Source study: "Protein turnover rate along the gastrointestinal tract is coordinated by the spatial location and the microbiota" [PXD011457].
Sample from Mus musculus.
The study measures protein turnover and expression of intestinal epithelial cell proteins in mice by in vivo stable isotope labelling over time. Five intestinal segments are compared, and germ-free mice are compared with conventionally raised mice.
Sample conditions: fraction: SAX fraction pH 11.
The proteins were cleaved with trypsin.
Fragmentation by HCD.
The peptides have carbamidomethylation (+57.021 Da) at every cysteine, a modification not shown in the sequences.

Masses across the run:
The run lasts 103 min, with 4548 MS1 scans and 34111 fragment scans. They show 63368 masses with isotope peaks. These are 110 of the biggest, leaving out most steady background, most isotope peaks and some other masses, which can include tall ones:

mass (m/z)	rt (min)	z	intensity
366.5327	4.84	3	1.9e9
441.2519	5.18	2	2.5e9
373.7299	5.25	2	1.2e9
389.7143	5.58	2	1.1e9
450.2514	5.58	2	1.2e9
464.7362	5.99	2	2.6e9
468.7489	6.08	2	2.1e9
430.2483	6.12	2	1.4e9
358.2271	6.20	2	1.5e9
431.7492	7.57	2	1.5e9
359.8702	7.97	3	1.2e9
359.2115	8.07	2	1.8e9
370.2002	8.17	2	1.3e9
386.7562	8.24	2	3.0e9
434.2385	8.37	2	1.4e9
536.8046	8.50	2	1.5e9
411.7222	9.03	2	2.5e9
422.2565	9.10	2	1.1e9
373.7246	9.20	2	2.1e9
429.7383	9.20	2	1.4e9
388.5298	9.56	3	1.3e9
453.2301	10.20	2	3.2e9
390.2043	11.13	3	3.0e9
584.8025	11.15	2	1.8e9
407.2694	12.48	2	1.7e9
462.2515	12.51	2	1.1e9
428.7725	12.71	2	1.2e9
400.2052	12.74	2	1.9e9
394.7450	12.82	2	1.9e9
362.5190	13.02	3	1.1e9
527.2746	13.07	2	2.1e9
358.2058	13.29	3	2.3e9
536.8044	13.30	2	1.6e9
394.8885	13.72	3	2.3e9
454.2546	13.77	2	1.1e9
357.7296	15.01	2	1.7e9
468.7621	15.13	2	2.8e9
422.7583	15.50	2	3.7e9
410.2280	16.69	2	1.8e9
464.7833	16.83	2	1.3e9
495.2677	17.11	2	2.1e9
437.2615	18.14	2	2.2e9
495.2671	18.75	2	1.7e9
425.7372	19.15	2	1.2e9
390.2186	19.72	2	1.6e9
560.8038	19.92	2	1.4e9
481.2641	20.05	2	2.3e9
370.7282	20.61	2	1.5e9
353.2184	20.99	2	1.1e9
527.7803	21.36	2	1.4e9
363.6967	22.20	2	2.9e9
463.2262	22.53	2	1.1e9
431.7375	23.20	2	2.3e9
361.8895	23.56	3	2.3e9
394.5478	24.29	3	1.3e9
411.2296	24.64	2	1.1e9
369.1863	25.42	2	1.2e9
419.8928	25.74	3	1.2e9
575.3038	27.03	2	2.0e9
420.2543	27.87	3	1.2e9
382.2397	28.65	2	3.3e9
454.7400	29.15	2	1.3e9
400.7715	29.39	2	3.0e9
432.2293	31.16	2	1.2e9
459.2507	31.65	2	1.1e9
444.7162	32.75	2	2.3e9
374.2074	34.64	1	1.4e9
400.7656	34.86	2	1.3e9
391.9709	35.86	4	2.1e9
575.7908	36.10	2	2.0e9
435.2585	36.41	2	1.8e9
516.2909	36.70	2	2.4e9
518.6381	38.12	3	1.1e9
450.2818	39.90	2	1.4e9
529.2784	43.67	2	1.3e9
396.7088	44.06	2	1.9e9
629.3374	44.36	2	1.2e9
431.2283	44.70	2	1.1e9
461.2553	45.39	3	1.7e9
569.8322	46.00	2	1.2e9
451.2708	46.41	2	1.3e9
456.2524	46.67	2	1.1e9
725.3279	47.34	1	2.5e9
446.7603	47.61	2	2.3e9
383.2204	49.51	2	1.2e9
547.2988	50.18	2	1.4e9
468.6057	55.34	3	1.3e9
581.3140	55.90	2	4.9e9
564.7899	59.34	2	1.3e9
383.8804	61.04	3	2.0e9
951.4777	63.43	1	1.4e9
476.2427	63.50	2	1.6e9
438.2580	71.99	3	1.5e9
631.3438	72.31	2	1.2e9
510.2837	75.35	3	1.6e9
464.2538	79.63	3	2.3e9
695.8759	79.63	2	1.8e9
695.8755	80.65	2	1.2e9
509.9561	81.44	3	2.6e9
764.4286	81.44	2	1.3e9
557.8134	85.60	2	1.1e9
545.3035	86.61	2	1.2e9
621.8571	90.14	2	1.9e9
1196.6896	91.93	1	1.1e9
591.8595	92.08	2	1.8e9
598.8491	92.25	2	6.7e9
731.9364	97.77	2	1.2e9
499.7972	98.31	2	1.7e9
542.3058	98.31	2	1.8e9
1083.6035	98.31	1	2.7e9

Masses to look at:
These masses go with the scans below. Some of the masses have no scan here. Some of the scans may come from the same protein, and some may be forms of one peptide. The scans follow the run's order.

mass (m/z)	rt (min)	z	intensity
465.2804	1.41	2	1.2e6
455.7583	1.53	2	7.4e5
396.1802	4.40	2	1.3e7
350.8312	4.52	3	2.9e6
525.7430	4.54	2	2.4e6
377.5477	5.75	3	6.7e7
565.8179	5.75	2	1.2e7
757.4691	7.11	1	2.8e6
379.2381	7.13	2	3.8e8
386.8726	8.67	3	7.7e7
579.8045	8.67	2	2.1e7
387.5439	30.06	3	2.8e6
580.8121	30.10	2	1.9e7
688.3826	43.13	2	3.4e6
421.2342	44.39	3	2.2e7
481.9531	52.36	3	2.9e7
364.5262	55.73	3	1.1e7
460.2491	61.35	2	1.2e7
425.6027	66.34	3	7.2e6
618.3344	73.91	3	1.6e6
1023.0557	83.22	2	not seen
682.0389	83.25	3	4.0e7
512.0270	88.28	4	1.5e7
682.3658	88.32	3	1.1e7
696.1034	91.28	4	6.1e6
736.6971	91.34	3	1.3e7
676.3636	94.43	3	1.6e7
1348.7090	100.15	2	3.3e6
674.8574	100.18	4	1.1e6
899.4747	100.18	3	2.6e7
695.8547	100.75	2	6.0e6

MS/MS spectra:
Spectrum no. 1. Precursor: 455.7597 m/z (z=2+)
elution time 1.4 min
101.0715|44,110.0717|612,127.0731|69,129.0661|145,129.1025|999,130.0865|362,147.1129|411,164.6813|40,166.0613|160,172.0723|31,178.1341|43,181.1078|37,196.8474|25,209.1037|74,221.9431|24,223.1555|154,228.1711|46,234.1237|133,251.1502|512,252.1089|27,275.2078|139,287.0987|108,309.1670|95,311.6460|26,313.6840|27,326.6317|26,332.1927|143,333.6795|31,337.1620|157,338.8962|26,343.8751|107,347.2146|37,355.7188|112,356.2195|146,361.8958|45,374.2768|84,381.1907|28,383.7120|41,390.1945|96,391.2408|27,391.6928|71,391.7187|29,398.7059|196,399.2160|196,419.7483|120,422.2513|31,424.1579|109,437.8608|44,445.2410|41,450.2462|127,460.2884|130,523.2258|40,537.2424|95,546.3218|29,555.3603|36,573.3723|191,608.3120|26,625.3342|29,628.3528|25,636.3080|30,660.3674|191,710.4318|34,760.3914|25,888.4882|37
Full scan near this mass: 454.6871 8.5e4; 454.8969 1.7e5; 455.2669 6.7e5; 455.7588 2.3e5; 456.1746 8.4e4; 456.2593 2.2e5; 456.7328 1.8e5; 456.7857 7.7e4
Marked peaks: 147.1129 [y1 +K]; 275.2078 [y2 +K]; 374.2768 [y3 +V]; 546.3218 [y5 +GD]; 660.3674 [y6 +N]; 399.2160 [y7++ +H]; 251.1502 [b2 +LH]; 537.2424 [b5 +NGD]; 636.3080 [b6 +V]; 129.1025 [y1-H2O]; 130.0865 [y1-NH3]; 223.1555 [a2]; 608.3120 [a6]; 287.0987 [internal-NGD]; 424.1579 [internal-HNGD]; 110.0717 [immonium H]
Ranked matches:
* LHNGDVKK [99%]
From: Lymphocyte antigen 75 (Ly75, Q60767)
Probably co-isolated: AGAHLKGGAK [z=2] - 129.0661 [b2]; 332.1927 [y4]; 337.1620 [b4]; 450.2462 [b5]; 460.2884 [y5]; 573.3723 [y6]; 710.4318 [y7]

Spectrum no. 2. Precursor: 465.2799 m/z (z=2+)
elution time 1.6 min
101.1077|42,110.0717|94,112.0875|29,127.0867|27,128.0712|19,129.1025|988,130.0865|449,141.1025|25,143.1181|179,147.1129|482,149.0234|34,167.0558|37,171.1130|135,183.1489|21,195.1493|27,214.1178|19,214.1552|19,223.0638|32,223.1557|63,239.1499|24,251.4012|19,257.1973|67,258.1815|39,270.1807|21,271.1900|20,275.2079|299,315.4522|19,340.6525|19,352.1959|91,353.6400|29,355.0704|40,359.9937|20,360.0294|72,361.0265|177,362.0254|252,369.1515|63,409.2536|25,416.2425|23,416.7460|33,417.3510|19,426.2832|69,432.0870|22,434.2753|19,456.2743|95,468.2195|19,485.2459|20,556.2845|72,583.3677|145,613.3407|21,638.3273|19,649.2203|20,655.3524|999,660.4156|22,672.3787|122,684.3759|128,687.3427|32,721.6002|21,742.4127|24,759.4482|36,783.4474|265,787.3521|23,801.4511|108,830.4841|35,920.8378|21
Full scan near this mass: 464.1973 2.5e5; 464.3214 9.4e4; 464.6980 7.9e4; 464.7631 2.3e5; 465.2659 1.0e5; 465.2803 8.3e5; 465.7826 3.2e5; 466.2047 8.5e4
Marked peaks: 147.1129 [y1 +K]; 275.2079 [y2 +K]; 759.4482 [y7]; 830.4841 [y8 +A]; 171.1130 [b2 +VA]; 270.1807 [b3 +V]; 426.2832 [b4 +R]; 655.3524 [b7 +GGD]; 783.4474 [b8 +K]; 129.1025 [y1-H2O]; 130.0865 [y1-NH3]; 257.1973 [y2-H2O]; 258.1815 [y2-NH3]; 409.2536 [b4-NH3]; 638.3273 [b7-NH3]; 143.1181 [a2]; 456.2743 [p-H2O++]; 101.1077 [immonium K]; 112.0875 [immonium R-NH3]
Ranked matches:
* VAVRGGDKK [99%]
From: Obg-like ATPase 1 (Ola1, Q9CZ30)

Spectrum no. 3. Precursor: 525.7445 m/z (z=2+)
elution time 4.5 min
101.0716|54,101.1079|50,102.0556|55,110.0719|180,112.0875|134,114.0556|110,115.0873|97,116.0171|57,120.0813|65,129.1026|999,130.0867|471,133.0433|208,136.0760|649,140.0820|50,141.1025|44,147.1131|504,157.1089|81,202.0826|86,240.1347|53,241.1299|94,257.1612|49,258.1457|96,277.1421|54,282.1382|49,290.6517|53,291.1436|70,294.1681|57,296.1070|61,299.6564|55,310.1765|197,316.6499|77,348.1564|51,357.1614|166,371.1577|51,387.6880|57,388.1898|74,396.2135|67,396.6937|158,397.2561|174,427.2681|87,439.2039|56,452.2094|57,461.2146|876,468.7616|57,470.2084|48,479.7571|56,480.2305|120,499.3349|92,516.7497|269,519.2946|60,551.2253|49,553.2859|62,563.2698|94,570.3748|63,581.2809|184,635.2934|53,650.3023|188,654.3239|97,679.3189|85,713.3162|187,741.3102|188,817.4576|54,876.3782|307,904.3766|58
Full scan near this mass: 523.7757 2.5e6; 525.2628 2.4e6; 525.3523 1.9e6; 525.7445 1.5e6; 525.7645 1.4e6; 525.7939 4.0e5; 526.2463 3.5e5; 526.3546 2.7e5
Marked peaks: 147.1131 [y1 +K]; 310.1765 [y2 +Y]; 470.2084 [y3 +C]; 294.1681 [b2 +RH]; 480.2305 [b4 +GE]; 581.2809 [b5 +T]; 291.1436 [b5++]; 741.3102 [b6 +C]; 371.1577 [b6++]; 904.3766 [b7 +Y]; 129.1026 [y1-H2O]; 130.0867 [y1-NH3]; 277.1421 [b2-NH3]; 563.2698 [b5-H2O]; 282.1382 [b5-H2O++]; 553.2859 [a5]; 713.3162 [a6]; 876.3782 [a7]; 101.1079 [immonium K]; 102.0556 [immonium E]; 110.0719 [immonium H]; 112.0875 [immonium R-NH3]; 133.0433 [immonium C(cam)]; 136.0760 [immonium Y]
Ranked matches:
* RHGETCYK [99%]
From: Lymphocyte antigen 75 (Ly75, Q60767)

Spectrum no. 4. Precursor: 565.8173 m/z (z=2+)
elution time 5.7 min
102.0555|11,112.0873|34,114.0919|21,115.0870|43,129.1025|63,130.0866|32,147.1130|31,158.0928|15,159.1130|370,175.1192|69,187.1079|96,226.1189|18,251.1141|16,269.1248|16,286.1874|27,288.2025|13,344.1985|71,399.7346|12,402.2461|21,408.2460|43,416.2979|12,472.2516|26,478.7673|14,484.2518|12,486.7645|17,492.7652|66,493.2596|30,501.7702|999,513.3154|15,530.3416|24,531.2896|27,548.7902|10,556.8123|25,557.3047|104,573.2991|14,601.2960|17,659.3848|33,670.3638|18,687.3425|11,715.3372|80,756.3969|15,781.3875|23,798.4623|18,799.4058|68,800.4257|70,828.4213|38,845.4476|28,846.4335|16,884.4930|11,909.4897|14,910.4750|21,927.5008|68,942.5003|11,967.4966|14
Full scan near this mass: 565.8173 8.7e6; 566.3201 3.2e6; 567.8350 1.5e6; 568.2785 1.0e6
Marked peaks: 147.1130 [y1 +K]; 416.2979 [y3 +IR]; 530.3416 [y4 +N]; 659.3848 [y5 +E]; 408.2460 [y6++ +R]; 187.1079 [b2 +SV]; 472.2516 [b4 +ER]; 601.2960 [b5 +E]; 715.3372 [b6 +N]; 828.4213 [b7 +I]; 492.7652 [b8++ +R]; 129.1025 [y1-H2O]; 130.0866 [y1-NH3]; 286.1874 [y2-NH3]; 513.3154 [y4-NH3]; 798.4623 [y6-NH3]; 399.7346 [y6-NH3++]; 927.5008 [y7-NH3]; 967.4966 [b8-NH3]; 484.2518 [b8-NH3++]; 159.1130 [a2]; 573.2991 [a5]; 687.3425 [a6]; 800.4257 [a7]; 556.8123 [p-H2O++]; 557.3047 [p-NH3++]; 102.0555 [immonium E]; 112.0873 [immonium R-NH3]
Ranked matches:
* SVERENIRK [99%]
From: Protein FAM136A (Fam136a, Q9CR98)

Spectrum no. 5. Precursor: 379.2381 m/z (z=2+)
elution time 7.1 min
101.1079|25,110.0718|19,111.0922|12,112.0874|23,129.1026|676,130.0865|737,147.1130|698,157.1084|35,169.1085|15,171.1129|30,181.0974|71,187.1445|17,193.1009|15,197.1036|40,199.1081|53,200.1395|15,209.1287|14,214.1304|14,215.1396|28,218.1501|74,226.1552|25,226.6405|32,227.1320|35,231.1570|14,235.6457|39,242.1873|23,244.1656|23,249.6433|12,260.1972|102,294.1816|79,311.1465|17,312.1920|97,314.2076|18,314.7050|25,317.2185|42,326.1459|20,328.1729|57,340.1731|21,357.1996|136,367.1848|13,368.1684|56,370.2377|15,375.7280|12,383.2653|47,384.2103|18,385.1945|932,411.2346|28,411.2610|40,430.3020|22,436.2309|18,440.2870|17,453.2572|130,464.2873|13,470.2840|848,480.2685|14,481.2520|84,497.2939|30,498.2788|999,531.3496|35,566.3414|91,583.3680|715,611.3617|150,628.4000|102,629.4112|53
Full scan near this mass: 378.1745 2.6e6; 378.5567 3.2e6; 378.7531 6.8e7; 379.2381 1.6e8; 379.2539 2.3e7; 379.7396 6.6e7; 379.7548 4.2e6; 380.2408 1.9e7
Marked peaks: 147.1130 [y1 +K]; 260.1972 [y2 +I]; 430.3020 [y4 +GL]; 214.1304 [b2 +RG]; 328.1729 [b3 +N]; 385.1945 [b4 +G]; 193.1009 [b4++]; 498.2788 [b5 +L]; 249.6433 [b5++]; 611.3617 [b6 +I]; 129.1026 [y1-H2O]; 130.0865 [y1-NH3]; 242.1873 [y2-H2O]; 197.1036 [b2-NH3]; 311.1465 [b3-NH3]; 367.1848 [b4-H2O]; 368.1684 [b4-NH3]; 480.2685 [b5-H2O]; 481.2520 [b5-NH3]; 357.1996 [a4]; 470.2840 [a5]; 583.3680 [a6]; 171.1129 [internal-GL]; 101.1079 [immonium K]; 112.0874 [immonium R-NH3]
Ranked matches:
* RGNGLIK [99%]
From: Small ribosomal subunit protein uS9 (Rps16, P14131)
Probably co-isolated: KPTLVAK [z=2] - 218.1501 [y2]; 226.1552 [b2]; 317.2185 [y3]; 440.2870 [b4]; 531.3496 [y5]; 628.4000 [y6]

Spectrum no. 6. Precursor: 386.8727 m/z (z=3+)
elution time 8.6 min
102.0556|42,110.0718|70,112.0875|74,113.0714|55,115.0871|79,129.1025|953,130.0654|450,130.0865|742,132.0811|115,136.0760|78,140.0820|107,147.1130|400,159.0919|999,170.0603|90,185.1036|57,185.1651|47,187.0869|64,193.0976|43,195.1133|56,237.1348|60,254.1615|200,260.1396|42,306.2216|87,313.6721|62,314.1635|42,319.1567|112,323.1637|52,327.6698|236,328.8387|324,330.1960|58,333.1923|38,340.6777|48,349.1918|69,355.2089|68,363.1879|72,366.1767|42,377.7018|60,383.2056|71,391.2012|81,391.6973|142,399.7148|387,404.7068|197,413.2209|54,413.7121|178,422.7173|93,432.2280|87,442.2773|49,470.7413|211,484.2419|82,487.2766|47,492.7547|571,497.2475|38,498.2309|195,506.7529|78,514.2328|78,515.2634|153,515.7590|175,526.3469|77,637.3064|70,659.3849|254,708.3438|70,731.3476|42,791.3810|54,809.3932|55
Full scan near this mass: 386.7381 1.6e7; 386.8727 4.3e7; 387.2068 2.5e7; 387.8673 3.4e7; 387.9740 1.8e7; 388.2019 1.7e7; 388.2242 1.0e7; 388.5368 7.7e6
Marked peaks: 147.1130 [y1 +K]; 333.1923 [y2 +W]; 254.1615 [b2 +PR]; 383.2056 [b3 +E]; 498.2309 [b4 +D]; 327.6698 [b5++ +R]; 363.1879 [b6++ +A]; 413.7121 [b7++ +T]; 506.7529 [b8++ +W]; 129.1025 [y1-H2O]; 130.0865 [y1-NH3]; 237.1348 [b2-NH3]; 366.1767 [b3-NH3]; 637.3064 [b5-NH3]; 319.1567 [b5-NH3++]; 708.3438 [b6-NH3]; 809.3932 [b7-NH3]; 404.7068 [b7-H2O++]; 355.2089 [a3]; 102.0556 [immonium E]; 112.0875 [immonium R-NH3]; 159.0919 [immonium W]
Ranked matches:
* PREDRATWK [99%]
From: Large ribosomal subunit protein uL10 (Rplp0, P14869)

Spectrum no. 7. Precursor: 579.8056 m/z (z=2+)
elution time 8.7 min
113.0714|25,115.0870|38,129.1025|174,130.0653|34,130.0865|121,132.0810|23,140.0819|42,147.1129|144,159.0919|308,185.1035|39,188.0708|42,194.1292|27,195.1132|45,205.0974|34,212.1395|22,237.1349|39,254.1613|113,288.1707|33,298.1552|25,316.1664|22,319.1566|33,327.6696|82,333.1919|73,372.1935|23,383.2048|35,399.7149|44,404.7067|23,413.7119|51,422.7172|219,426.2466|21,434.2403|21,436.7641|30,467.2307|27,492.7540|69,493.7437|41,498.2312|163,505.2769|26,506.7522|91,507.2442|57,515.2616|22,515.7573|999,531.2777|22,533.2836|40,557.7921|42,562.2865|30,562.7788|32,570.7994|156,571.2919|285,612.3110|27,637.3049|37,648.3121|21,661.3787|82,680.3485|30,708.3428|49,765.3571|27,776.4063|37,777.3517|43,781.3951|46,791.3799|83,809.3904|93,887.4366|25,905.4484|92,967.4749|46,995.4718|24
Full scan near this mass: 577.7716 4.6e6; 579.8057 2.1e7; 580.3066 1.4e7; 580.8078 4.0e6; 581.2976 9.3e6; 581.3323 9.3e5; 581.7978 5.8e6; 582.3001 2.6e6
The same neutral mass as scan 6, in a different charge state and at about the same time. The peaks in common include that scan's b2, b3, b4, b5++, b7++, b8++, y1 and y2.
Marked peaks: 147.1129 [y1 +K]; 333.1919 [y2 +W]; 434.2403 [y3 +T]; 505.2769 [y4 +A]; 661.3787 [y5 +R]; 776.4063 [y6 +D]; 905.4484 [y7 +E]; 531.2777 [y8++ +R]; 254.1613 [b2 +PR]; 383.2048 [b3 +E]; 498.2312 [b4 +D]; 327.6696 [b5++ +R]; 413.7119 [b7++ +AT]; 506.7522 [b8++ +W]; 129.1025 [y1-H2O]; 130.0865 [y1-NH3]; 316.1664 [y2-NH3]; 887.4366 [y7-H2O]; 237.1349 [b2-NH3]; 637.3049 [b5-NH3]; 319.1566 [b5-NH3++]; 708.3428 [b6-NH3]; 809.3904 [b7-NH3]; 404.7067 [b7-H2O++]; 995.4718 [b8-NH3]; 570.7994 [p-H2O++]; 571.2919 [p-NH3++]; 159.0919 [immonium W]
Ranked matches:
* PREDRATWK [99%]
From: Large ribosomal subunit protein uL10 (Rplp0, P14869)

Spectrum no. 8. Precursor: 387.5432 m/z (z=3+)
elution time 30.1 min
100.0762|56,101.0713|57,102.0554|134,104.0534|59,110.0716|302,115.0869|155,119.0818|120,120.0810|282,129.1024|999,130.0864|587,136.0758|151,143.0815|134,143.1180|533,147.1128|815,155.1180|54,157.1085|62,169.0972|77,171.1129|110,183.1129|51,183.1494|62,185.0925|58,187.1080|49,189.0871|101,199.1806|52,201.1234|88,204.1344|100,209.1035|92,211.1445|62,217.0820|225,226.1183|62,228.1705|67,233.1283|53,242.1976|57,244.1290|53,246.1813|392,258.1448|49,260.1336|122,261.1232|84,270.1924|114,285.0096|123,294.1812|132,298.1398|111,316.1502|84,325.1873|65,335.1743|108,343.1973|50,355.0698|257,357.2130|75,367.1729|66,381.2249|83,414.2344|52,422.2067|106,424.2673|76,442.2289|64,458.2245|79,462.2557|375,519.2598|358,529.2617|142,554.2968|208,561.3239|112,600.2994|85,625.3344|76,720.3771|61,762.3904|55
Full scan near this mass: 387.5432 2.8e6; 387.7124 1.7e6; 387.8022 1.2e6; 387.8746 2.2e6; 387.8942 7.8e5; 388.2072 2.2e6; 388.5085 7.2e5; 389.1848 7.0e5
Marked peaks: 147.1128 [y1 +K]; 246.1813 [y2 +V]; 462.2557 [y4 +SE]; 561.3239 [y5 +V]; 244.1290 [b2 +DK]; 343.1973 [b3 +V]; 458.2245 [b4 +D]; 529.2617 [b5 +A]; 600.2994 [b6 +A]; 129.1024 [y1-H2O]; 130.0864 [y1-NH3]; 228.1705 [y2-H2O]; 357.2130 [y3-H2O]; 226.1183 [b2-H2O]; 325.1873 [b3-H2O]; 258.1448 [internal-AVS]; 298.1398 [internal-VSE-H2O]; 316.1502 [internal-VSE]; 414.2344 [internal-KVDA]; 102.0554 [immonium E]
Ranked matches:
* DKVDAAVSEVK [99%]
From: Receptor-interacting serine/threonine-protein kinase 3 (Ripk3, Q9QZL0)

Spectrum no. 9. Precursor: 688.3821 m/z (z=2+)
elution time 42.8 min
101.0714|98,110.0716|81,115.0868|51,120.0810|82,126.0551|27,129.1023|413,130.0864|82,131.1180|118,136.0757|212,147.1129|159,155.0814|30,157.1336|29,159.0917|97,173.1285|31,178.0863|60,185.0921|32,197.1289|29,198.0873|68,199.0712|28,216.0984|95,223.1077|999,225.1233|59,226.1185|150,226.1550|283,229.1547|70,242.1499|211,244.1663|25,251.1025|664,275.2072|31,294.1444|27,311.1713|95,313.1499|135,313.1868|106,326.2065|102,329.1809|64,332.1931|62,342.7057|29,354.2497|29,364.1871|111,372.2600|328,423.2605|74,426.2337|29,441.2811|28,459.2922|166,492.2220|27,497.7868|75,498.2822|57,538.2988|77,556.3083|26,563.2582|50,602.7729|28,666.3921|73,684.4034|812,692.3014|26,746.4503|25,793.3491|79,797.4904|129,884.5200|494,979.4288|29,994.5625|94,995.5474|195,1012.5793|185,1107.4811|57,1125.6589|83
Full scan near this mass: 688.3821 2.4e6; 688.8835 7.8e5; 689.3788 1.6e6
Marked peaks: 147.1129 [y1 +K]; 275.2072 [y2 +K]; 372.2600 [y3 +P]; 459.2922 [y4 +S]; 684.4034 [y6 +PQ]; 342.7057 [y6++]; 797.4904 [y7 +L]; 884.5200 [y8 +S]; 1012.5793 [y9 +Q]; 1125.6589 [y10 +I]; 251.1025 [b2 +SY]; 364.1871 [b3 +I]; 129.1023 [y1-H2O]; 130.0864 [y1-NH3]; 354.2497 [y3-H2O]; 441.2811 [y4-H2O]; 666.3921 [y6-H2O]; 994.5625 [y9-H2O]; 995.5474 [y9-NH3]; 497.7868 [y9-H2O++]; 498.2822 [y9-NH3++]; 223.1077 [a2]; 185.0921 [internal-SP]; 198.0873 [internal-QS-H2O]; 216.0984 [internal-QS]; 226.1185 [internal-PQ]; 226.1550 [internal-PK]; 242.1499 [internal-IQ]; 311.1713 [internal-IQS-H2O]; 313.1499 [internal-PQS]; 313.1868 [internal-SPK]; 329.1809 [internal-IQS]; 426.2337 [internal-QSLP]; 538.2988 [internal-PQSPK]; 101.0714 [immonium Q]; 136.0757 [immonium Y]
Ranked matches:
* SYIQSLPQSPKK [99%]
From: Mitogen-activated protein kinase 13 (Mapk13, Q9Z1B7)

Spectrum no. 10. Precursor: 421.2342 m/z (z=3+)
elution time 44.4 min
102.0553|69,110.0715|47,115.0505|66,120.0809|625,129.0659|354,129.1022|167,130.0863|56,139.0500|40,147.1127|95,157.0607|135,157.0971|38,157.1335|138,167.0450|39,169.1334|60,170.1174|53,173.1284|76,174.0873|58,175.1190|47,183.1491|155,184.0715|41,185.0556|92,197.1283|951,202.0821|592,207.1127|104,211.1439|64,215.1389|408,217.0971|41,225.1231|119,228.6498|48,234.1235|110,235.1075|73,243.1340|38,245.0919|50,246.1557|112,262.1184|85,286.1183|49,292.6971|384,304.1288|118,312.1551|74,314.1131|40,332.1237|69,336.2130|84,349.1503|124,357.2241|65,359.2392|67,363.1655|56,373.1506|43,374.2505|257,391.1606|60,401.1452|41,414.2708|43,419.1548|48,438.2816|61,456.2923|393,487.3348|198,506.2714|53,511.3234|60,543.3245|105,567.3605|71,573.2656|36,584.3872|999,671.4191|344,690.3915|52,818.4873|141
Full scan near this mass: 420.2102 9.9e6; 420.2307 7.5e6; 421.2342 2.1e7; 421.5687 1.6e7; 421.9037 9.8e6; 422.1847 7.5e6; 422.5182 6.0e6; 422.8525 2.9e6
Marked peaks: 147.1127 [y1 +K]; 374.2505 [y3 +AR]; 487.3348 [y4 +I]; 584.3872 [y5 +P]; 292.6971 [y5++]; 671.4191 [y6 +S]; 336.2130 [y6++]; 818.4873 [y7 +F]; 243.1340 [b2 +EI]; 129.1022 [y1-H2O]; 130.0863 [y1-NH3]; 357.2241 [y3-NH3]; 567.3605 [y5-NH3]; 225.1231 [b2-H2O]; 312.1551 [b3-H2O]; 573.2656 [b5-H2O]; 102.0553 [a1]; 215.1389 [a2]; 174.0873 [internal-SN-CO]; 183.1491 [internal-PI-CO]; 184.0715 [internal-SN-H2O]; 202.0821 [internal-SN]; 207.1127 [internal-FS-CO]; 211.1439 [internal-PI]; 217.0971 [internal-FS-H2O]; 234.1235 [internal-NF-CO]; 235.1075 [internal-FS]; 262.1184 [internal-NF]; 349.1503 [internal-SNF]; 438.2816 [internal-PIAR]; 120.0809 [immonium F]
Ranked matches:
* EISNFSPIARK [99%]
From: Mitogen-activated protein kinase 13 (Mapk13, Q9Z1B7)

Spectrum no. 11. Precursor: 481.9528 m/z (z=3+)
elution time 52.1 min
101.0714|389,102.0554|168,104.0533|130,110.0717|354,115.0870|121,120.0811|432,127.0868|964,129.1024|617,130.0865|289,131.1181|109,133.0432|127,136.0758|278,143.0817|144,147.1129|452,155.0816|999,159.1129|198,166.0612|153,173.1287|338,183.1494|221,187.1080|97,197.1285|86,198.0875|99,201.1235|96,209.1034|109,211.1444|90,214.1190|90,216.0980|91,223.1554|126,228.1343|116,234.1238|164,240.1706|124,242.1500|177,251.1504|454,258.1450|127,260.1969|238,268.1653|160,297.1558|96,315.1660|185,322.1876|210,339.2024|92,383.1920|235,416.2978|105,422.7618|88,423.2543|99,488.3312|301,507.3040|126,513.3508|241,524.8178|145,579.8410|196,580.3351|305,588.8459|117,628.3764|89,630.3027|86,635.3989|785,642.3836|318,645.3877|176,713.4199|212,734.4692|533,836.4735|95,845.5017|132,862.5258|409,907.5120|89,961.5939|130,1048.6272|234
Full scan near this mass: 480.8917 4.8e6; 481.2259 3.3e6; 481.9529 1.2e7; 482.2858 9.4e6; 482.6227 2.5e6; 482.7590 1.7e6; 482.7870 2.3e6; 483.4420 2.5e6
Marked peaks: 147.1129 [y1 +K]; 488.3312 [y4 +GRK]; 635.3989 [y5 +F]; 734.4692 [y6 +V]; 862.5258 [y7 +Q]; 961.5939 [y8 +V]; 1048.6272 [y9 +S]; 524.8178 [y9++]; 588.8459 [y10++ +Q]; 645.3877 [y11++ +L]; 155.0816 [b2 +GP]; 268.1653 [b3 +L]; 129.1024 [y1-H2O]; 130.0865 [y1-NH3]; 845.5017 [y7-NH3]; 423.2543 [y7-NH3++]; 579.8410 [y10-H2O++]; 580.3351 [y10-NH3++]; 127.0868 [a2]; 240.1706 [a3]; 159.1129 [internal-SV-CO]; 183.1494 [internal-PL-CO]; 187.1080 [internal-SV]; 198.0875 [internal-QS-H2O]; 211.1444 [internal-PL]; 216.0980 [internal-QS]; 228.1343 [internal-VQ]; 242.1500 [internal-LQ]; 297.1558 [internal-QSV-H2O]; 315.1660 [internal-QSV]; 339.2024 [internal-PLQ]; 101.0714 [immonium Q]; 120.0811 [immonium F]
Ranked matches:
* GPLQSVQVFGRKK [99%]
From: Small ribosomal subunit protein uS9 (Rps16, P14131)
Probably co-isolated: KHQALQAEIAGHEPRIK [z=4] - 260.1969 [y2]; 416.2978 [y3]; 513.3508 [y4]; 836.4735 [y7]; 907.5120 [y8]

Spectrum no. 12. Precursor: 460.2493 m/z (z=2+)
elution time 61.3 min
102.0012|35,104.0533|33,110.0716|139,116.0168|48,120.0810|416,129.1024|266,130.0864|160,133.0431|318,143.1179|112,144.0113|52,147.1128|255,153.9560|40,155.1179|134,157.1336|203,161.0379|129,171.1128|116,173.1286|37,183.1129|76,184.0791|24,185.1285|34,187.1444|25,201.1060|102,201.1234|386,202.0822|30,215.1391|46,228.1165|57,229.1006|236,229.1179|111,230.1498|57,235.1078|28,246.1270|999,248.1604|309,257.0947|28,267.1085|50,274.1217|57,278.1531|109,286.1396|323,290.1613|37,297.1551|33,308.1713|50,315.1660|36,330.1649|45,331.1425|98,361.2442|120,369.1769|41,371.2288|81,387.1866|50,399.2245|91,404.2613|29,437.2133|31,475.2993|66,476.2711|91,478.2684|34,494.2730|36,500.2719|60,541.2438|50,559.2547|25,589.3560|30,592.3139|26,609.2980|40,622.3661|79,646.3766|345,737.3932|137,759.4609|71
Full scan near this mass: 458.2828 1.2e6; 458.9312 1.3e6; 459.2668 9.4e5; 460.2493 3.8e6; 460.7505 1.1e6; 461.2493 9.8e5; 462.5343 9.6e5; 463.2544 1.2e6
Marked peaks: 147.1128 [y1 +K]; 248.1604 [y2 +T]; 361.2442 [y3 +I]; 476.2711 [y4 +D]; 589.3560 [y5 +L]; 646.3766 [y6 +G]; 759.4609 [y7 +L]; 274.1217 [b2 +CL]; 331.1425 [b3 +G]; 559.2547 [b5 +LD]; 129.1024 [y1-H2O]; 130.0864 [y1-NH3]; 230.1498 [y2-H2O]; 371.2288 [y7-H2O++]; 541.2438 [b5-H2O]; 133.0431 [a1]; 246.1270 [a2]; 143.1179 [internal-LG-CO]; 171.1128 [internal-LG]; 187.1444 [internal-IT-CO]; 201.1234 [internal-LD-CO]; 215.1391 [internal-IT]; 229.1179 [internal-LD]; 286.1396 [internal-GLD]; 330.1649 [internal-DIT]; 399.2245 [internal-LGLD]
Ranked matches:
* CLGLDITK [99%]
From: Lymphocyte antigen 75 (Ly75, Q60767)

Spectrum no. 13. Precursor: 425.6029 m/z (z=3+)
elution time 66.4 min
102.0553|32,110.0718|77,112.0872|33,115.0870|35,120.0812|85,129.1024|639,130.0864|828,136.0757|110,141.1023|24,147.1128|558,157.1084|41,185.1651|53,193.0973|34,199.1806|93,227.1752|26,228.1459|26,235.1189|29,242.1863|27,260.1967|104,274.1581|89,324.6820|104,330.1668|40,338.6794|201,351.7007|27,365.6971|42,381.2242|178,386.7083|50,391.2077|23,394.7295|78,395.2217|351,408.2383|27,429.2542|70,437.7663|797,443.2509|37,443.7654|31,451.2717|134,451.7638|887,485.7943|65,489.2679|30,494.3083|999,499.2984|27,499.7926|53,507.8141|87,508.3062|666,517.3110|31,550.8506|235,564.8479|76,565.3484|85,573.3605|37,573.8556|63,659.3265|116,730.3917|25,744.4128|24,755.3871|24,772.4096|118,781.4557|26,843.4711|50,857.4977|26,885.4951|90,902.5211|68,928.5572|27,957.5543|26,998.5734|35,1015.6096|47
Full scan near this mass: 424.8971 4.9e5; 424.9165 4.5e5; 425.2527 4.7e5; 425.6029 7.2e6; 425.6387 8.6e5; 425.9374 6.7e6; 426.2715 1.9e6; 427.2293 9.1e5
Marked peaks: 147.1128 [y1 +K]; 260.1967 [y2 +L]; 228.1459 [b2 +RA]; 391.2077 [b3 +Y]; 274.1581 [b4++ +R]; 338.6794 [b5++ +E]; 395.2217 [b6++ +L]; 902.5211 [b7 +L]; 451.7638 [b7++]; 1015.6096 [b8 +L]; 508.3062 [b8++]; 564.8479 [b9++ +L]; 129.1024 [y1-H2O]; 130.0864 [y1-NH3]; 242.1863 [y2-H2O]; 550.8506 [y9-H2O++]; 659.3265 [b5-NH3]; 330.1668 [b5-NH3++]; 772.4096 [b6-NH3]; 386.7083 [b6-NH3++]; 885.4951 [b7-NH3]; 443.2509 [b7-NH3++]; 998.5734 [b8-NH3]; 499.2984 [b8-H2O++]; 499.7926 [b8-NH3++]; 199.1806 [internal-LL-CO]; 227.1752 [internal-LL]; 102.0553 [immonium E]; 112.0872 [immonium R-NH3]; 136.0757 [immonium Y]; 565.3484 [b9++ isotope]
Ranked matches:
* RAYRELLLLK [99%]
From: Mitogen-activated protein kinase 13 (Mapk13, Q9Z1B7)

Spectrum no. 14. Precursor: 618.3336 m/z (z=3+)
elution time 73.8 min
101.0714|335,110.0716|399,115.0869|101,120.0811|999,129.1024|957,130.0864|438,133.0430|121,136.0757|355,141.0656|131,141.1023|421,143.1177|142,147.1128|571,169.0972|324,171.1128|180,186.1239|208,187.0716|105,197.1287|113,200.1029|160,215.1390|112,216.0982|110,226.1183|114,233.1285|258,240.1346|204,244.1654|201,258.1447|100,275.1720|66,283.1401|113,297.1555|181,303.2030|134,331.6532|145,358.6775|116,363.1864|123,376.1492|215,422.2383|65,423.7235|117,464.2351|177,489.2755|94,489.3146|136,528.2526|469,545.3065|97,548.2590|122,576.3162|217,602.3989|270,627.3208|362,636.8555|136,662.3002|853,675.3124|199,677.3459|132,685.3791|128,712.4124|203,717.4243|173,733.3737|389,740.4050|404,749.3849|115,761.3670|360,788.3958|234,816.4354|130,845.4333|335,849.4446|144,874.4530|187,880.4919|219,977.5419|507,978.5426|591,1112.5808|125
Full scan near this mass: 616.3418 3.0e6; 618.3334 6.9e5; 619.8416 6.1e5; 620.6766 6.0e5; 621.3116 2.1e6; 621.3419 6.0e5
Marked peaks: 147.1128 [y1 +K]; 489.3146 [y4 +SRV]; 602.3989 [y5 +I]; 717.4243 [y6 +D]; 880.4919 [y7 +Y]; 977.5419 [y8 +P]; 489.2755 [y8++]; 548.2590 [b4]; 662.3002 [b5 +N]; 331.6532 [b5++]; 761.3670 [b6 +V]; 874.4530 [b7 +L]; 129.1024 [y1-H2O]; 130.0864 [y1-NH3]; 733.3737 [a6]; 376.1492 [internal-PYD]; 136.0757 [immonium Y]; 978.5426 [y8 isotope]
Ranked matches:
* NRYNNVLPYDISRVK selected as M+2 [99%]
From: Receptor-type tyrosine-protein phosphatase eta (Ptprj, Q64455)

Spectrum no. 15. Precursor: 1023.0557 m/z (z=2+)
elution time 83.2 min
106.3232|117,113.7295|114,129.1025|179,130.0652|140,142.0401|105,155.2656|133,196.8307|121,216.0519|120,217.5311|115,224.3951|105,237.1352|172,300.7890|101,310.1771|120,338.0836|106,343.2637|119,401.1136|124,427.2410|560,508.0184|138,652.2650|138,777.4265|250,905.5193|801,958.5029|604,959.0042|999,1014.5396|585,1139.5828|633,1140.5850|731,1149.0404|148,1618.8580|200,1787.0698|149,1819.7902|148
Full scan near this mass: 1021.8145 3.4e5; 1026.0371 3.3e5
Marked peaks: 310.1771 [y2 +YK]; 905.5193 [y7]; 427.2410 [b4]; 1139.5828 [b10]; 129.1025 [y1-H2O]; 1140.5850 [b10 isotope]
Ranked matches:
* VNGRPLEMIEPRTLQYK selected as M+1 [60%]
From: Small ribosomal subunit protein uS9 (Rps16, P14131), if the peptide is right

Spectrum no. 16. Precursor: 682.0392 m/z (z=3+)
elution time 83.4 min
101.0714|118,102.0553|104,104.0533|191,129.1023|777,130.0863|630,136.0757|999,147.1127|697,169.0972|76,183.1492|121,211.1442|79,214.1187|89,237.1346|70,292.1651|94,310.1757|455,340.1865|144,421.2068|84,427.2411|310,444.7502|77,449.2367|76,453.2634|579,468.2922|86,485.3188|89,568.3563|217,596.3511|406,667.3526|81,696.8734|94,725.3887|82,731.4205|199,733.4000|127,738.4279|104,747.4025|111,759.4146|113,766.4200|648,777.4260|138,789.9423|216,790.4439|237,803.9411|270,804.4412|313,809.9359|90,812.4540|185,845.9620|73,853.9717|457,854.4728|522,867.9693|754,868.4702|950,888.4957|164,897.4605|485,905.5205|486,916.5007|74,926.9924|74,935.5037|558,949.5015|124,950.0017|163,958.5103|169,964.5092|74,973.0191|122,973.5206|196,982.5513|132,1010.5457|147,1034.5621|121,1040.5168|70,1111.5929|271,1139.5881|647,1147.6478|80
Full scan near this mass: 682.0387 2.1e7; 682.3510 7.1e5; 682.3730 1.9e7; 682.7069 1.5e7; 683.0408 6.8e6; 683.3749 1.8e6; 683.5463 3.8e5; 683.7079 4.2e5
Marked peaks: 147.1127 [y1 +K]; 310.1757 [y2 +Y]; 905.5205 [y7]; 453.2634 [y7++]; 1034.5621 [y8 +E]; 1147.6478 [y9 +I]; 973.0191 [y16++]; 214.1187 [b2 +VN]; 427.2411 [b4 +GR]; 766.4200 [b7 +PLE]; 897.4605 [b8 +M]; 449.2367 [b8++]; 1010.5457 [b9 +I]; 1139.5881 [b10 +E]; 696.8734 [b12++ +PR]; 747.4025 [b13++ +T]; 803.9411 [b14++ +L]; 867.9693 [b15++ +Q]; 949.5015 [b16++ +Y]; 129.1023 [y1-H2O]; 130.0863 [y1-NH3]; 292.1651 [y2-H2O]; 421.2068 [y3-NH3]; 888.4957 [y7-NH3]; 444.7502 [y7-NH3++]; 964.5092 [y16-NH3++]; 738.4279 [a7]; 982.5513 [a9]; 1111.5929 [a10]; 183.1492 [internal-PL-CO]; 211.1442 [internal-PL]; 340.1865 [internal-PLE]; 468.2922 [internal-PRTL]; 596.3511 [internal-PRTLQ]; 759.4146 [internal-PRTLQY]; 101.0714 [immonium Q]; 102.0553 [immonium E]; 104.0533 [immonium M]; 136.0757 [immonium Y]; 804.4412 [b14++ isotope]; 868.4702 [b15++ isotope]; 950.0017 [b16++ isotope]; 973.5206 [y16++ isotope]
Ranked matches:
* VNGRPLEMIEPRTLQYK [99%]
From: Small ribosomal subunit protein uS9 (Rps16, P14131)

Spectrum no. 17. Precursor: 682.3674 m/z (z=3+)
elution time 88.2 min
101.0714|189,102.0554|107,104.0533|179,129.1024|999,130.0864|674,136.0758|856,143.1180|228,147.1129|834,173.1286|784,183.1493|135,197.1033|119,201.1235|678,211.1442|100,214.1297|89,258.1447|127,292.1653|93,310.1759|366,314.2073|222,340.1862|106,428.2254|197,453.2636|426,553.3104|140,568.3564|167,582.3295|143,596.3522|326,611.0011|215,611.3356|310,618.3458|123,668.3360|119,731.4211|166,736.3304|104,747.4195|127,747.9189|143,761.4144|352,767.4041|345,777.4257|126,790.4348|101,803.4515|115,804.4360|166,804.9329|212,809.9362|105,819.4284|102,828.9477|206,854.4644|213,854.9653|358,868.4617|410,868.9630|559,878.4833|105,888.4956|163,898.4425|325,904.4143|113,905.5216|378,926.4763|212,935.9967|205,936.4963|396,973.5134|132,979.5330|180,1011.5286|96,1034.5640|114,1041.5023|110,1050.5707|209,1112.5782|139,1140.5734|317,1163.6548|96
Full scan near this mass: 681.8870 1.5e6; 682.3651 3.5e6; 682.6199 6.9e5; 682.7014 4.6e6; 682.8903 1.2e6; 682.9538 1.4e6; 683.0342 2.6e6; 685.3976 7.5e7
Against scan 16, this peptide measures about 0.98 Da heavier. Shared peaks include that scan's y1, y2, y7, y7++ and y8. Shifted by that mass: scan 16's b4 to 428.2254, b7 to 767.4041, b8 to 898.4425, b9 to 1011.5286, b10 to 1140.5734.
Marked peaks: 147.1129 [y1 +K]; 310.1759 [y2 +Y]; 905.5216 [y7]; 453.2636 [y7++]; 1034.5640 [y8 +E]; 611.0011 [y15+++]; 973.5134 [y16++ +N(+0.98)]; 428.2254 [b4]; 767.4041 [b7 +PLE]; 898.4425 [b8 +M]; 1011.5286 [b9 +I]; 1140.5734 [b10 +E]; 804.4360 [b14++]; 868.4617 [b15++ +Q]; 129.1024 [y1-H2O]; 130.0864 [y1-NH3]; 292.1653 [y2-H2O]; 888.4956 [y7-NH3]; 878.4833 [y14-H2O++]; 1112.5782 [a10]; 340.1862 [internal-PLE]; 596.3522 [internal-PRTLQ]; 101.0714 [immonium Q]; 102.0554 [immonium E]; 104.0533 [immonium M]; 136.0758 [immonium Y]; 611.3356 [y15+++ isotope]; 804.9329 [b14++ isotope]; 868.9630 [b15++ isotope]
Ranked matches:
* VN(+0.98)GRPLEMIEPRTLQYK [90%]
From: Small ribosomal subunit protein uS9 (Rps16, P14131)

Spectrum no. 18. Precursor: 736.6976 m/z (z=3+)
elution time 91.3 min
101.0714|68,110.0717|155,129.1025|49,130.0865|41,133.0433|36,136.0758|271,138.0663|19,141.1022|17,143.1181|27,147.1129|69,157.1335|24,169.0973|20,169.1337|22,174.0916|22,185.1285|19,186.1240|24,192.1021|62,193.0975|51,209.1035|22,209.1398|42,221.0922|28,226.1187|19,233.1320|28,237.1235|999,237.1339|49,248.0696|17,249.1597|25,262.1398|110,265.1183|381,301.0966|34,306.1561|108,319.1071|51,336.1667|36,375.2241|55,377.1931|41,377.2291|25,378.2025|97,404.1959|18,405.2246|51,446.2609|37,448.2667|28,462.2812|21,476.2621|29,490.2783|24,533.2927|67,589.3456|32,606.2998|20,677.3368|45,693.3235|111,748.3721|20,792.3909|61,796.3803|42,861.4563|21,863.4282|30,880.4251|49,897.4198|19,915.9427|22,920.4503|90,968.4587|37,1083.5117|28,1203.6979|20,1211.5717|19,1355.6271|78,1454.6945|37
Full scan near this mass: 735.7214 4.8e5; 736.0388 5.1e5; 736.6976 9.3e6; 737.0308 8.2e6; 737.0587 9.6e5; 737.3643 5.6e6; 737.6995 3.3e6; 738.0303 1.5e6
Marked peaks: 147.1129 [y1 +K]; 262.1398 [y2 +D]; 375.2241 [y3 +I]; 446.2609 [y4 +A]; 533.2927 [y5 +S]; 693.3235 [y6 +C]; 792.3909 [y7 +V]; 863.4282 [y8 +A]; 920.4503 [y9 +G]; 1083.5117 [y10 +Y]; 1211.5717 [y12 +GA]; 1355.6271 [y14 +GS]; 1454.6945 [y15 +V]; 796.3803 [y16++ +H]; 880.4251 [y18++ +PA]; 915.9427 [y19++ +A]; 265.1183 [b2 +TY]; 378.2025 [b3 +L]; 129.1025 [y1-H2O]; 130.0865 [y1-NH3]; 237.1235 [a2]; 141.1022 [internal-AP-CO]; 157.1335 [internal-LA-CO]; 169.0973 [internal-AP]; 185.1285 [internal-LA]; 193.0975 [internal-YG-CO]; 209.1035 [internal-AH]; 209.1398 [internal-HV-CO]; 221.0922 [internal-YG]; 237.1339 [internal-HV]; 248.0696 [internal-CS]; 301.0966 [internal-CSA-H2O]; 306.1561 [internal-PAH]; 319.1071 [internal-CSA]; 377.1931 [internal-APAH]; 405.2246 [internal-PAHV]; 110.0717 [immonium H]; 133.0433 [immonium C(cam)]; 136.0758 [immonium Y]
Ranked matches:
* TYLAPAHVGSGAYGAVCSAIDK [99%]
From: Mitogen-activated protein kinase 13 (Mapk13, Q9Z1B7)

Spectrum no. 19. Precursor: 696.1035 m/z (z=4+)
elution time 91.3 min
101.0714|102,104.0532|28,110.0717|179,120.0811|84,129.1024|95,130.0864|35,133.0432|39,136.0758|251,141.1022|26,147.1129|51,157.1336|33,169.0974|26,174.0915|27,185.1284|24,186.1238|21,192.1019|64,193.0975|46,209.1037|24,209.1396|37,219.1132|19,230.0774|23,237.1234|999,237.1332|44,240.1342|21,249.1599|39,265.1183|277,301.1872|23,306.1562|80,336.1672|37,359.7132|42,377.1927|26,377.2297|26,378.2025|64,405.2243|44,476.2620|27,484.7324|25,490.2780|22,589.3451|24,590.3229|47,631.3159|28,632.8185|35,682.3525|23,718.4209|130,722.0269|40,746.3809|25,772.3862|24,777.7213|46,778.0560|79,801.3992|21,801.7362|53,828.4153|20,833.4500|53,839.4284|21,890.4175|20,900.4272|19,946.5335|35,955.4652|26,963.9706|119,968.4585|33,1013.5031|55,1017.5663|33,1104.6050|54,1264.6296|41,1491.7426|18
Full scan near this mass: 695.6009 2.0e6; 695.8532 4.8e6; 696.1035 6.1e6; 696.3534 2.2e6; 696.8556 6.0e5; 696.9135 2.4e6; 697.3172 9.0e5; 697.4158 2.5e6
Marked peaks: 147.1129 [y1 +K]; 590.3229 [y5]; 718.4209 [y6 +K]; 359.7132 [y6++]; 833.4500 [y7 +D]; 946.5335 [y8 +I]; 1017.5663 [y9 +A]; 1104.6050 [y10 +S]; 1264.6296 [y11 +C]; 632.8185 [y11++]; 682.3525 [y12++ +V]; 746.3809 [y14++ +GA]; 963.9706 [y19++]; 1013.5031 [y20++ +V]; 777.7213 [y23+++ +PAH]; 801.3992 [y24+++ +A]; 265.1183 [b2 +TY]; 378.2025 [b3 +L]; 129.1024 [y1-H2O]; 130.0864 [y1-NH3]; 209.1037 [y4-NH3++]; 237.1234 [a2]; 141.1022 [internal-AP-CO]; 157.1336 [internal-LA-CO]; 169.0974 [internal-AP]; 185.1284 [internal-LA]; 209.1396 [internal-HV-CO]; 237.1332 [internal-HV]; 240.1342 [internal-APA]; 306.1562 [internal-PAH]; 377.1927 [internal-APAH]; 405.2243 [internal-PAHV]; 110.0717 [immonium H]; 133.0432 [immonium C(cam)]; 136.0758 [immonium Y]; 778.0560 [y23+++ isotope]; 801.7362 [y24+++ isotope]
Ranked matches:
* TYLAPAHVGSGAYGAVCSAIDKRTGEK selected as M+2 [99%]
From: Mitogen-activated protein kinase 13 (Mapk13, Q9Z1B7)

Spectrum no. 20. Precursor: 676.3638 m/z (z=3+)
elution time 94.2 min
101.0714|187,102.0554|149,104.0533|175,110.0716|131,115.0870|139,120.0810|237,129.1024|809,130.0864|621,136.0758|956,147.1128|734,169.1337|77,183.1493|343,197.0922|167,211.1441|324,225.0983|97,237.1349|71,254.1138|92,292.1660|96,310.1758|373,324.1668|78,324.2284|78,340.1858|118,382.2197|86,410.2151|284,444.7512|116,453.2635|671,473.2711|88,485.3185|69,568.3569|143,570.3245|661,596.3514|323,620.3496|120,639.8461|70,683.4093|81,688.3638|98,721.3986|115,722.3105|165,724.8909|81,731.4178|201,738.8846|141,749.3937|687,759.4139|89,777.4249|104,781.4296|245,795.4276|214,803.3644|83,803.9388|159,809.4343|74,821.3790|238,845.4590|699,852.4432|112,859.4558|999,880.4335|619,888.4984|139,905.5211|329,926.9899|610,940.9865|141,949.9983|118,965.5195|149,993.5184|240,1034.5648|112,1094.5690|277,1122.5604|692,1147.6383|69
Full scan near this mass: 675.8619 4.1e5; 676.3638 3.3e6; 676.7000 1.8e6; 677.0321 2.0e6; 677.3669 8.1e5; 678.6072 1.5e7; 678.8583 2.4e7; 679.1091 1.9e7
Compared with scan 16, this peptide measures about 17.03 Da lighter. Shared peaks include scan 16's y1, y2, y7, y7++, y8 and y9. Shifted by that mass: scan 16's b2 to 197.0922, b4 to 410.2151, b7 to 749.3937, b8 to 880.4335, b9 to 993.5184.
Marked peaks: 147.1128 [y1 +K]; 310.1758 [y2 +Y]; 905.5211 [y7]; 453.2635 [y7++]; 1034.5648 [y8 +E]; 1147.6383 [y9 +I]; 639.8461 [y10++ +M]; 809.4343 [y13++ +PLE]; 197.0922 [b2 +VN(-17.03)]; 254.1138 [b3 +G]; 410.2151 [b4 +R]; 620.3496 [b6 +PL]; 749.3937 [b7 +E]; 880.4335 [b8 +M]; 993.5184 [b9 +I]; 1122.5604 [b10 +E]; 688.3638 [b12++ +PR]; 738.8846 [b13++ +T]; 795.4276 [b14++ +L]; 859.4558 [b15++ +Q]; 940.9865 [b16++ +Y]; 129.1024 [y1-H2O]; 130.0864 [y1-NH3]; 292.1660 [y2-H2O]; 888.4984 [y7-NH3]; 444.7512 [y7-NH3++]; 382.2197 [a4]; 721.3986 [a7]; 852.4432 [a8]; 965.5195 [a9]; 1094.5690 [a10]; 183.1493 [internal-PL-CO]; 211.1441 [internal-PL]; 340.1858 [internal-PLE]; 596.3514 [internal-PRTLQ]; 759.4139 [internal-PRTLQY]; 101.0714 [immonium Q]; 102.0554 [immonium E]; 104.0533 [immonium M]; 136.0758 [immonium Y]
Ranked matches:
* VN(-17.03)GRPLEMIEPRTLQYK [75%]
From: Small ribosomal subunit protein uS9 (Rps16, P14131), if the peptide is right

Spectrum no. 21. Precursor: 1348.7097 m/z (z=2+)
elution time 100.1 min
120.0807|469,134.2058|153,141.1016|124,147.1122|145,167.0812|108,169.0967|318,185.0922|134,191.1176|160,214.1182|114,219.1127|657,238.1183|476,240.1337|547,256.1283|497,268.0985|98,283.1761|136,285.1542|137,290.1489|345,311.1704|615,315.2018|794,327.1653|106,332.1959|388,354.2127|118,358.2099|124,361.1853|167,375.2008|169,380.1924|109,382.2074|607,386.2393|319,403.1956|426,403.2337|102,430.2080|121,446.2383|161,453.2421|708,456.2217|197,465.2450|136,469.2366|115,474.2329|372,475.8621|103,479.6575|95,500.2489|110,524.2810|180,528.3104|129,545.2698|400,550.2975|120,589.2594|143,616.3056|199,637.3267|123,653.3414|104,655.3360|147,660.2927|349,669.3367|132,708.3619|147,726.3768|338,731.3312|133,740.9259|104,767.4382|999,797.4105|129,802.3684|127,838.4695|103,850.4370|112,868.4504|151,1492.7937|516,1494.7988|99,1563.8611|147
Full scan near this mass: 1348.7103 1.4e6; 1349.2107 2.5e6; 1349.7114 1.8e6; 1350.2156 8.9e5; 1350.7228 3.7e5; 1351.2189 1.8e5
Marked peaks: 147.1122 [y1 +K]; 315.2018 [y3 +PA]; 386.2393 [y4 +A]; 528.3104 [y6 +AA]; 767.4382 [y9 +PAA]; 838.4695 [y10 +A]; 1492.7937 [y18]; 1563.8611 [y19 +A]; 219.1127 [b2 +AF]; 332.1959 [b3 +L]; 403.2337 [b4 +A]; 500.2489 [b5-H2O]; 191.1176 [a2]; 214.1182 [internal-AAA]; 238.1183 [internal-PSA-H2O]; 240.1337 [internal-AAP]; 256.1283 [internal-PSA]; 285.1542 [internal-AAAA]; 290.1489 [internal-AFA]; 311.1704 [internal-AAAP]; 361.1853 [internal-AFAA]; 382.2074 [internal-PAAAA]; 403.1956 [internal-PSAF]; 453.2421 [internal-PAAAAA]; 474.2329 [internal-PSAFA]; 545.2698 [internal-PSAFAA]; 120.0807 [immonium F]
Ranked matches:
* AFLADPSAFAAAAPAAAATTAAPAAAAAPAK [90%]
From: Large ribosomal subunit protein uL10 (Rplp0, P14869)

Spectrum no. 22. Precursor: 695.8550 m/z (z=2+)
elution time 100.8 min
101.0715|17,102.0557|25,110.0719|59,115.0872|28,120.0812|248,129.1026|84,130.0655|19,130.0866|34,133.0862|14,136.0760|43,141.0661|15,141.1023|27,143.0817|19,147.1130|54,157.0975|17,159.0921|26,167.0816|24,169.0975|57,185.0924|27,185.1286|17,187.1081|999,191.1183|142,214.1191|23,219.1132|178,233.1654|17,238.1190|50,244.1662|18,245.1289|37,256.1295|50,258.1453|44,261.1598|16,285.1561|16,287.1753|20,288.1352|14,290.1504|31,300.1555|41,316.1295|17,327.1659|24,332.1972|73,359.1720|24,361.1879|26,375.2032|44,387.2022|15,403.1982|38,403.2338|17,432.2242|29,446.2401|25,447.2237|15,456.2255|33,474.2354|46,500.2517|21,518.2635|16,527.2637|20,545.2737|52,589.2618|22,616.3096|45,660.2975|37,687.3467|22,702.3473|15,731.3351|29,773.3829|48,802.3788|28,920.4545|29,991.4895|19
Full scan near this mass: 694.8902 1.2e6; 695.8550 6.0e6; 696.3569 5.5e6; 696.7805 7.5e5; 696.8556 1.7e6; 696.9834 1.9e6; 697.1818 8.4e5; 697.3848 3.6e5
Relative to scan 21, this peptide measures about 1305.71 Da lighter. Shared peaks include scan 21's b2, b3 and b4. Moved by the same mass: scan 21's y19 to 258.1453 (y3 here).
Marked peaks: 187.1081 [y2 +PA]; 258.1453 [y3 +A]; 219.1132 [b2 +AF]; 332.1972 [b3 +L]; 403.2338 [b4 +A]; 518.2635 [b5 +D]; 702.3473 [b7 +PS]; 773.3829 [b8 +A]; 920.4545 [b9 +F]; 991.4895 [b10 +A]; 169.0975 [y2-H2O]; 500.2517 [b5-H2O]; 191.1183 [a2]; 687.3467 [p-NH3++]; 115.0872 [internal-AA-CO]; 143.0817 [internal-AA]; 157.0975 [internal-PS-CO]; 167.0816 [internal-PS-H2O]; 185.0924 [internal-PS]; 185.1286 [internal-LA]; 214.1191 [internal-AAA]; 233.1654 [internal-FL-CO]; 238.1190 [internal-PSA-H2O]; 256.1295 [internal-PSA]; 261.1598 [internal-FL]; 285.1561 [internal-AAAA]; 290.1504 [internal-AFA]; 300.1555 [internal-LAD]; 361.1879 [internal-AFAA]; 403.1982 [internal-PSAF]; 447.2237 [internal-FLAD]; 474.2354 [internal-PSAFA]; 545.2737 [internal-PSAFAA]; 120.0812 [immonium F]
Ranked matches:
* AFLADPSAFAAAAPA [99%]
From: Large ribosomal subunit protein uL10 (Rplp0, P14869)

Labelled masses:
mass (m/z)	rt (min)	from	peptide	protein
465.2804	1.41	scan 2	VAVRGGDKK	Ola1
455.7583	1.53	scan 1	LHNGDVKK	Ly75
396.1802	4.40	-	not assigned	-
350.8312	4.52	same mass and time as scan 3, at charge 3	RHGETCYK	Ly75
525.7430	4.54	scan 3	RHGETCYK	Ly75
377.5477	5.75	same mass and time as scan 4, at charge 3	SVERENIRK	Fam136a
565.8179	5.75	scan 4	SVERENIRK	Fam136a
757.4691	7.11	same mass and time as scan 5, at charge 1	RGNGLIK	Rps16
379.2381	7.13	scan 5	RGNGLIK	Rps16
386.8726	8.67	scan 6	PREDRATWK	Rplp0
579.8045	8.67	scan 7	PREDRATWK	Rplp0
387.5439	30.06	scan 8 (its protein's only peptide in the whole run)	DKVDAAVSEVK	Ripk3 (rests on one peptide)
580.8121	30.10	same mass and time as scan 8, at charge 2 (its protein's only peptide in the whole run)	DKVDAAVSEVK	Ripk3 (rests on one peptide)
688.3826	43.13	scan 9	SYIQSLPQSPKK	Mapk13
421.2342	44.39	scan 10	EISNFSPIARK	Mapk13
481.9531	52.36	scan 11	GPLQSVQVFGRKK	Rps16
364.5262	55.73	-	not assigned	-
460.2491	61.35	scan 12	CLGLDITK	Ly75
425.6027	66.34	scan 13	RAYRELLLLK	Mapk13
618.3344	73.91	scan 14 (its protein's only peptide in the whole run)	NRYNNVLPYDISRVK selected as M+2	Ptprj (rests on one peptide)
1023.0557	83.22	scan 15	VNGRPLEMIEPRTLQYK selected as M+1 (uncertain)	Rps16, if the peptide is right
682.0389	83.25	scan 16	VNGRPLEMIEPRTLQYK	Rps16
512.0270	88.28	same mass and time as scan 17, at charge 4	VN(+0.98)GRPLEMIEPRTLQYK	Rps16
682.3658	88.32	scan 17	VN(+0.98)GRPLEMIEPRTLQYK	Rps16
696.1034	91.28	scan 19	TYLAPAHVGSGAYGAVCSAIDKRTGEK selected as M+2	Mapk13
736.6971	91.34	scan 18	TYLAPAHVGSGAYGAVCSAIDK	Mapk13
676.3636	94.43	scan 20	VN(-17.03)GRPLEMIEPRTLQYK (uncertain)	Rps16, if the peptide is right
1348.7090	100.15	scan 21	AFLADPSAFAAAAPAAAATTAAPAAAAAPAK	Rplp0
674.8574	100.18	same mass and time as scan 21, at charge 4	AFLADPSAFAAAAPAAAATTAAPAAAAAPAK	Rplp0
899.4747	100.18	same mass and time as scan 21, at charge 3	AFLADPSAFAAAAPAAAATTAAPAAAAAPAK	Rplp0
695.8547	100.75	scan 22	AFLADPSAFAAAAPA	Rplp0

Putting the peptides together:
- Scans 1, 3 and 12: 3 peptides of Lymphocyte antigen 75 (Ly75, Q60767). These scans cover residues 83-90, 412-419 and 509-516 of its 1723 residues.
- Scans 5, 11, 16 and 17: 3 peptides of Small ribosomal subunit protein uS9 (Rps16, P14131). These scans cover residues 5-17 and 27-50 of its 146 residues. Scans 15 and 20 may belong here too.
- Scans 6, 7, 21 and 22: 3 peptides of Large ribosomal subunit protein uL10 (Rplp0, P14869). These scans cover residues 2-10 and 267-297 of its 317 residues.
- Scans 9, 10, 13, 18 and 19: 5 peptides of Mitogen-activated protein kinase 13 (Mapk13, Q9Z1B7). These scans cover residues 24-50, 68-77, 257-268 and 345-355 of its 366 residues.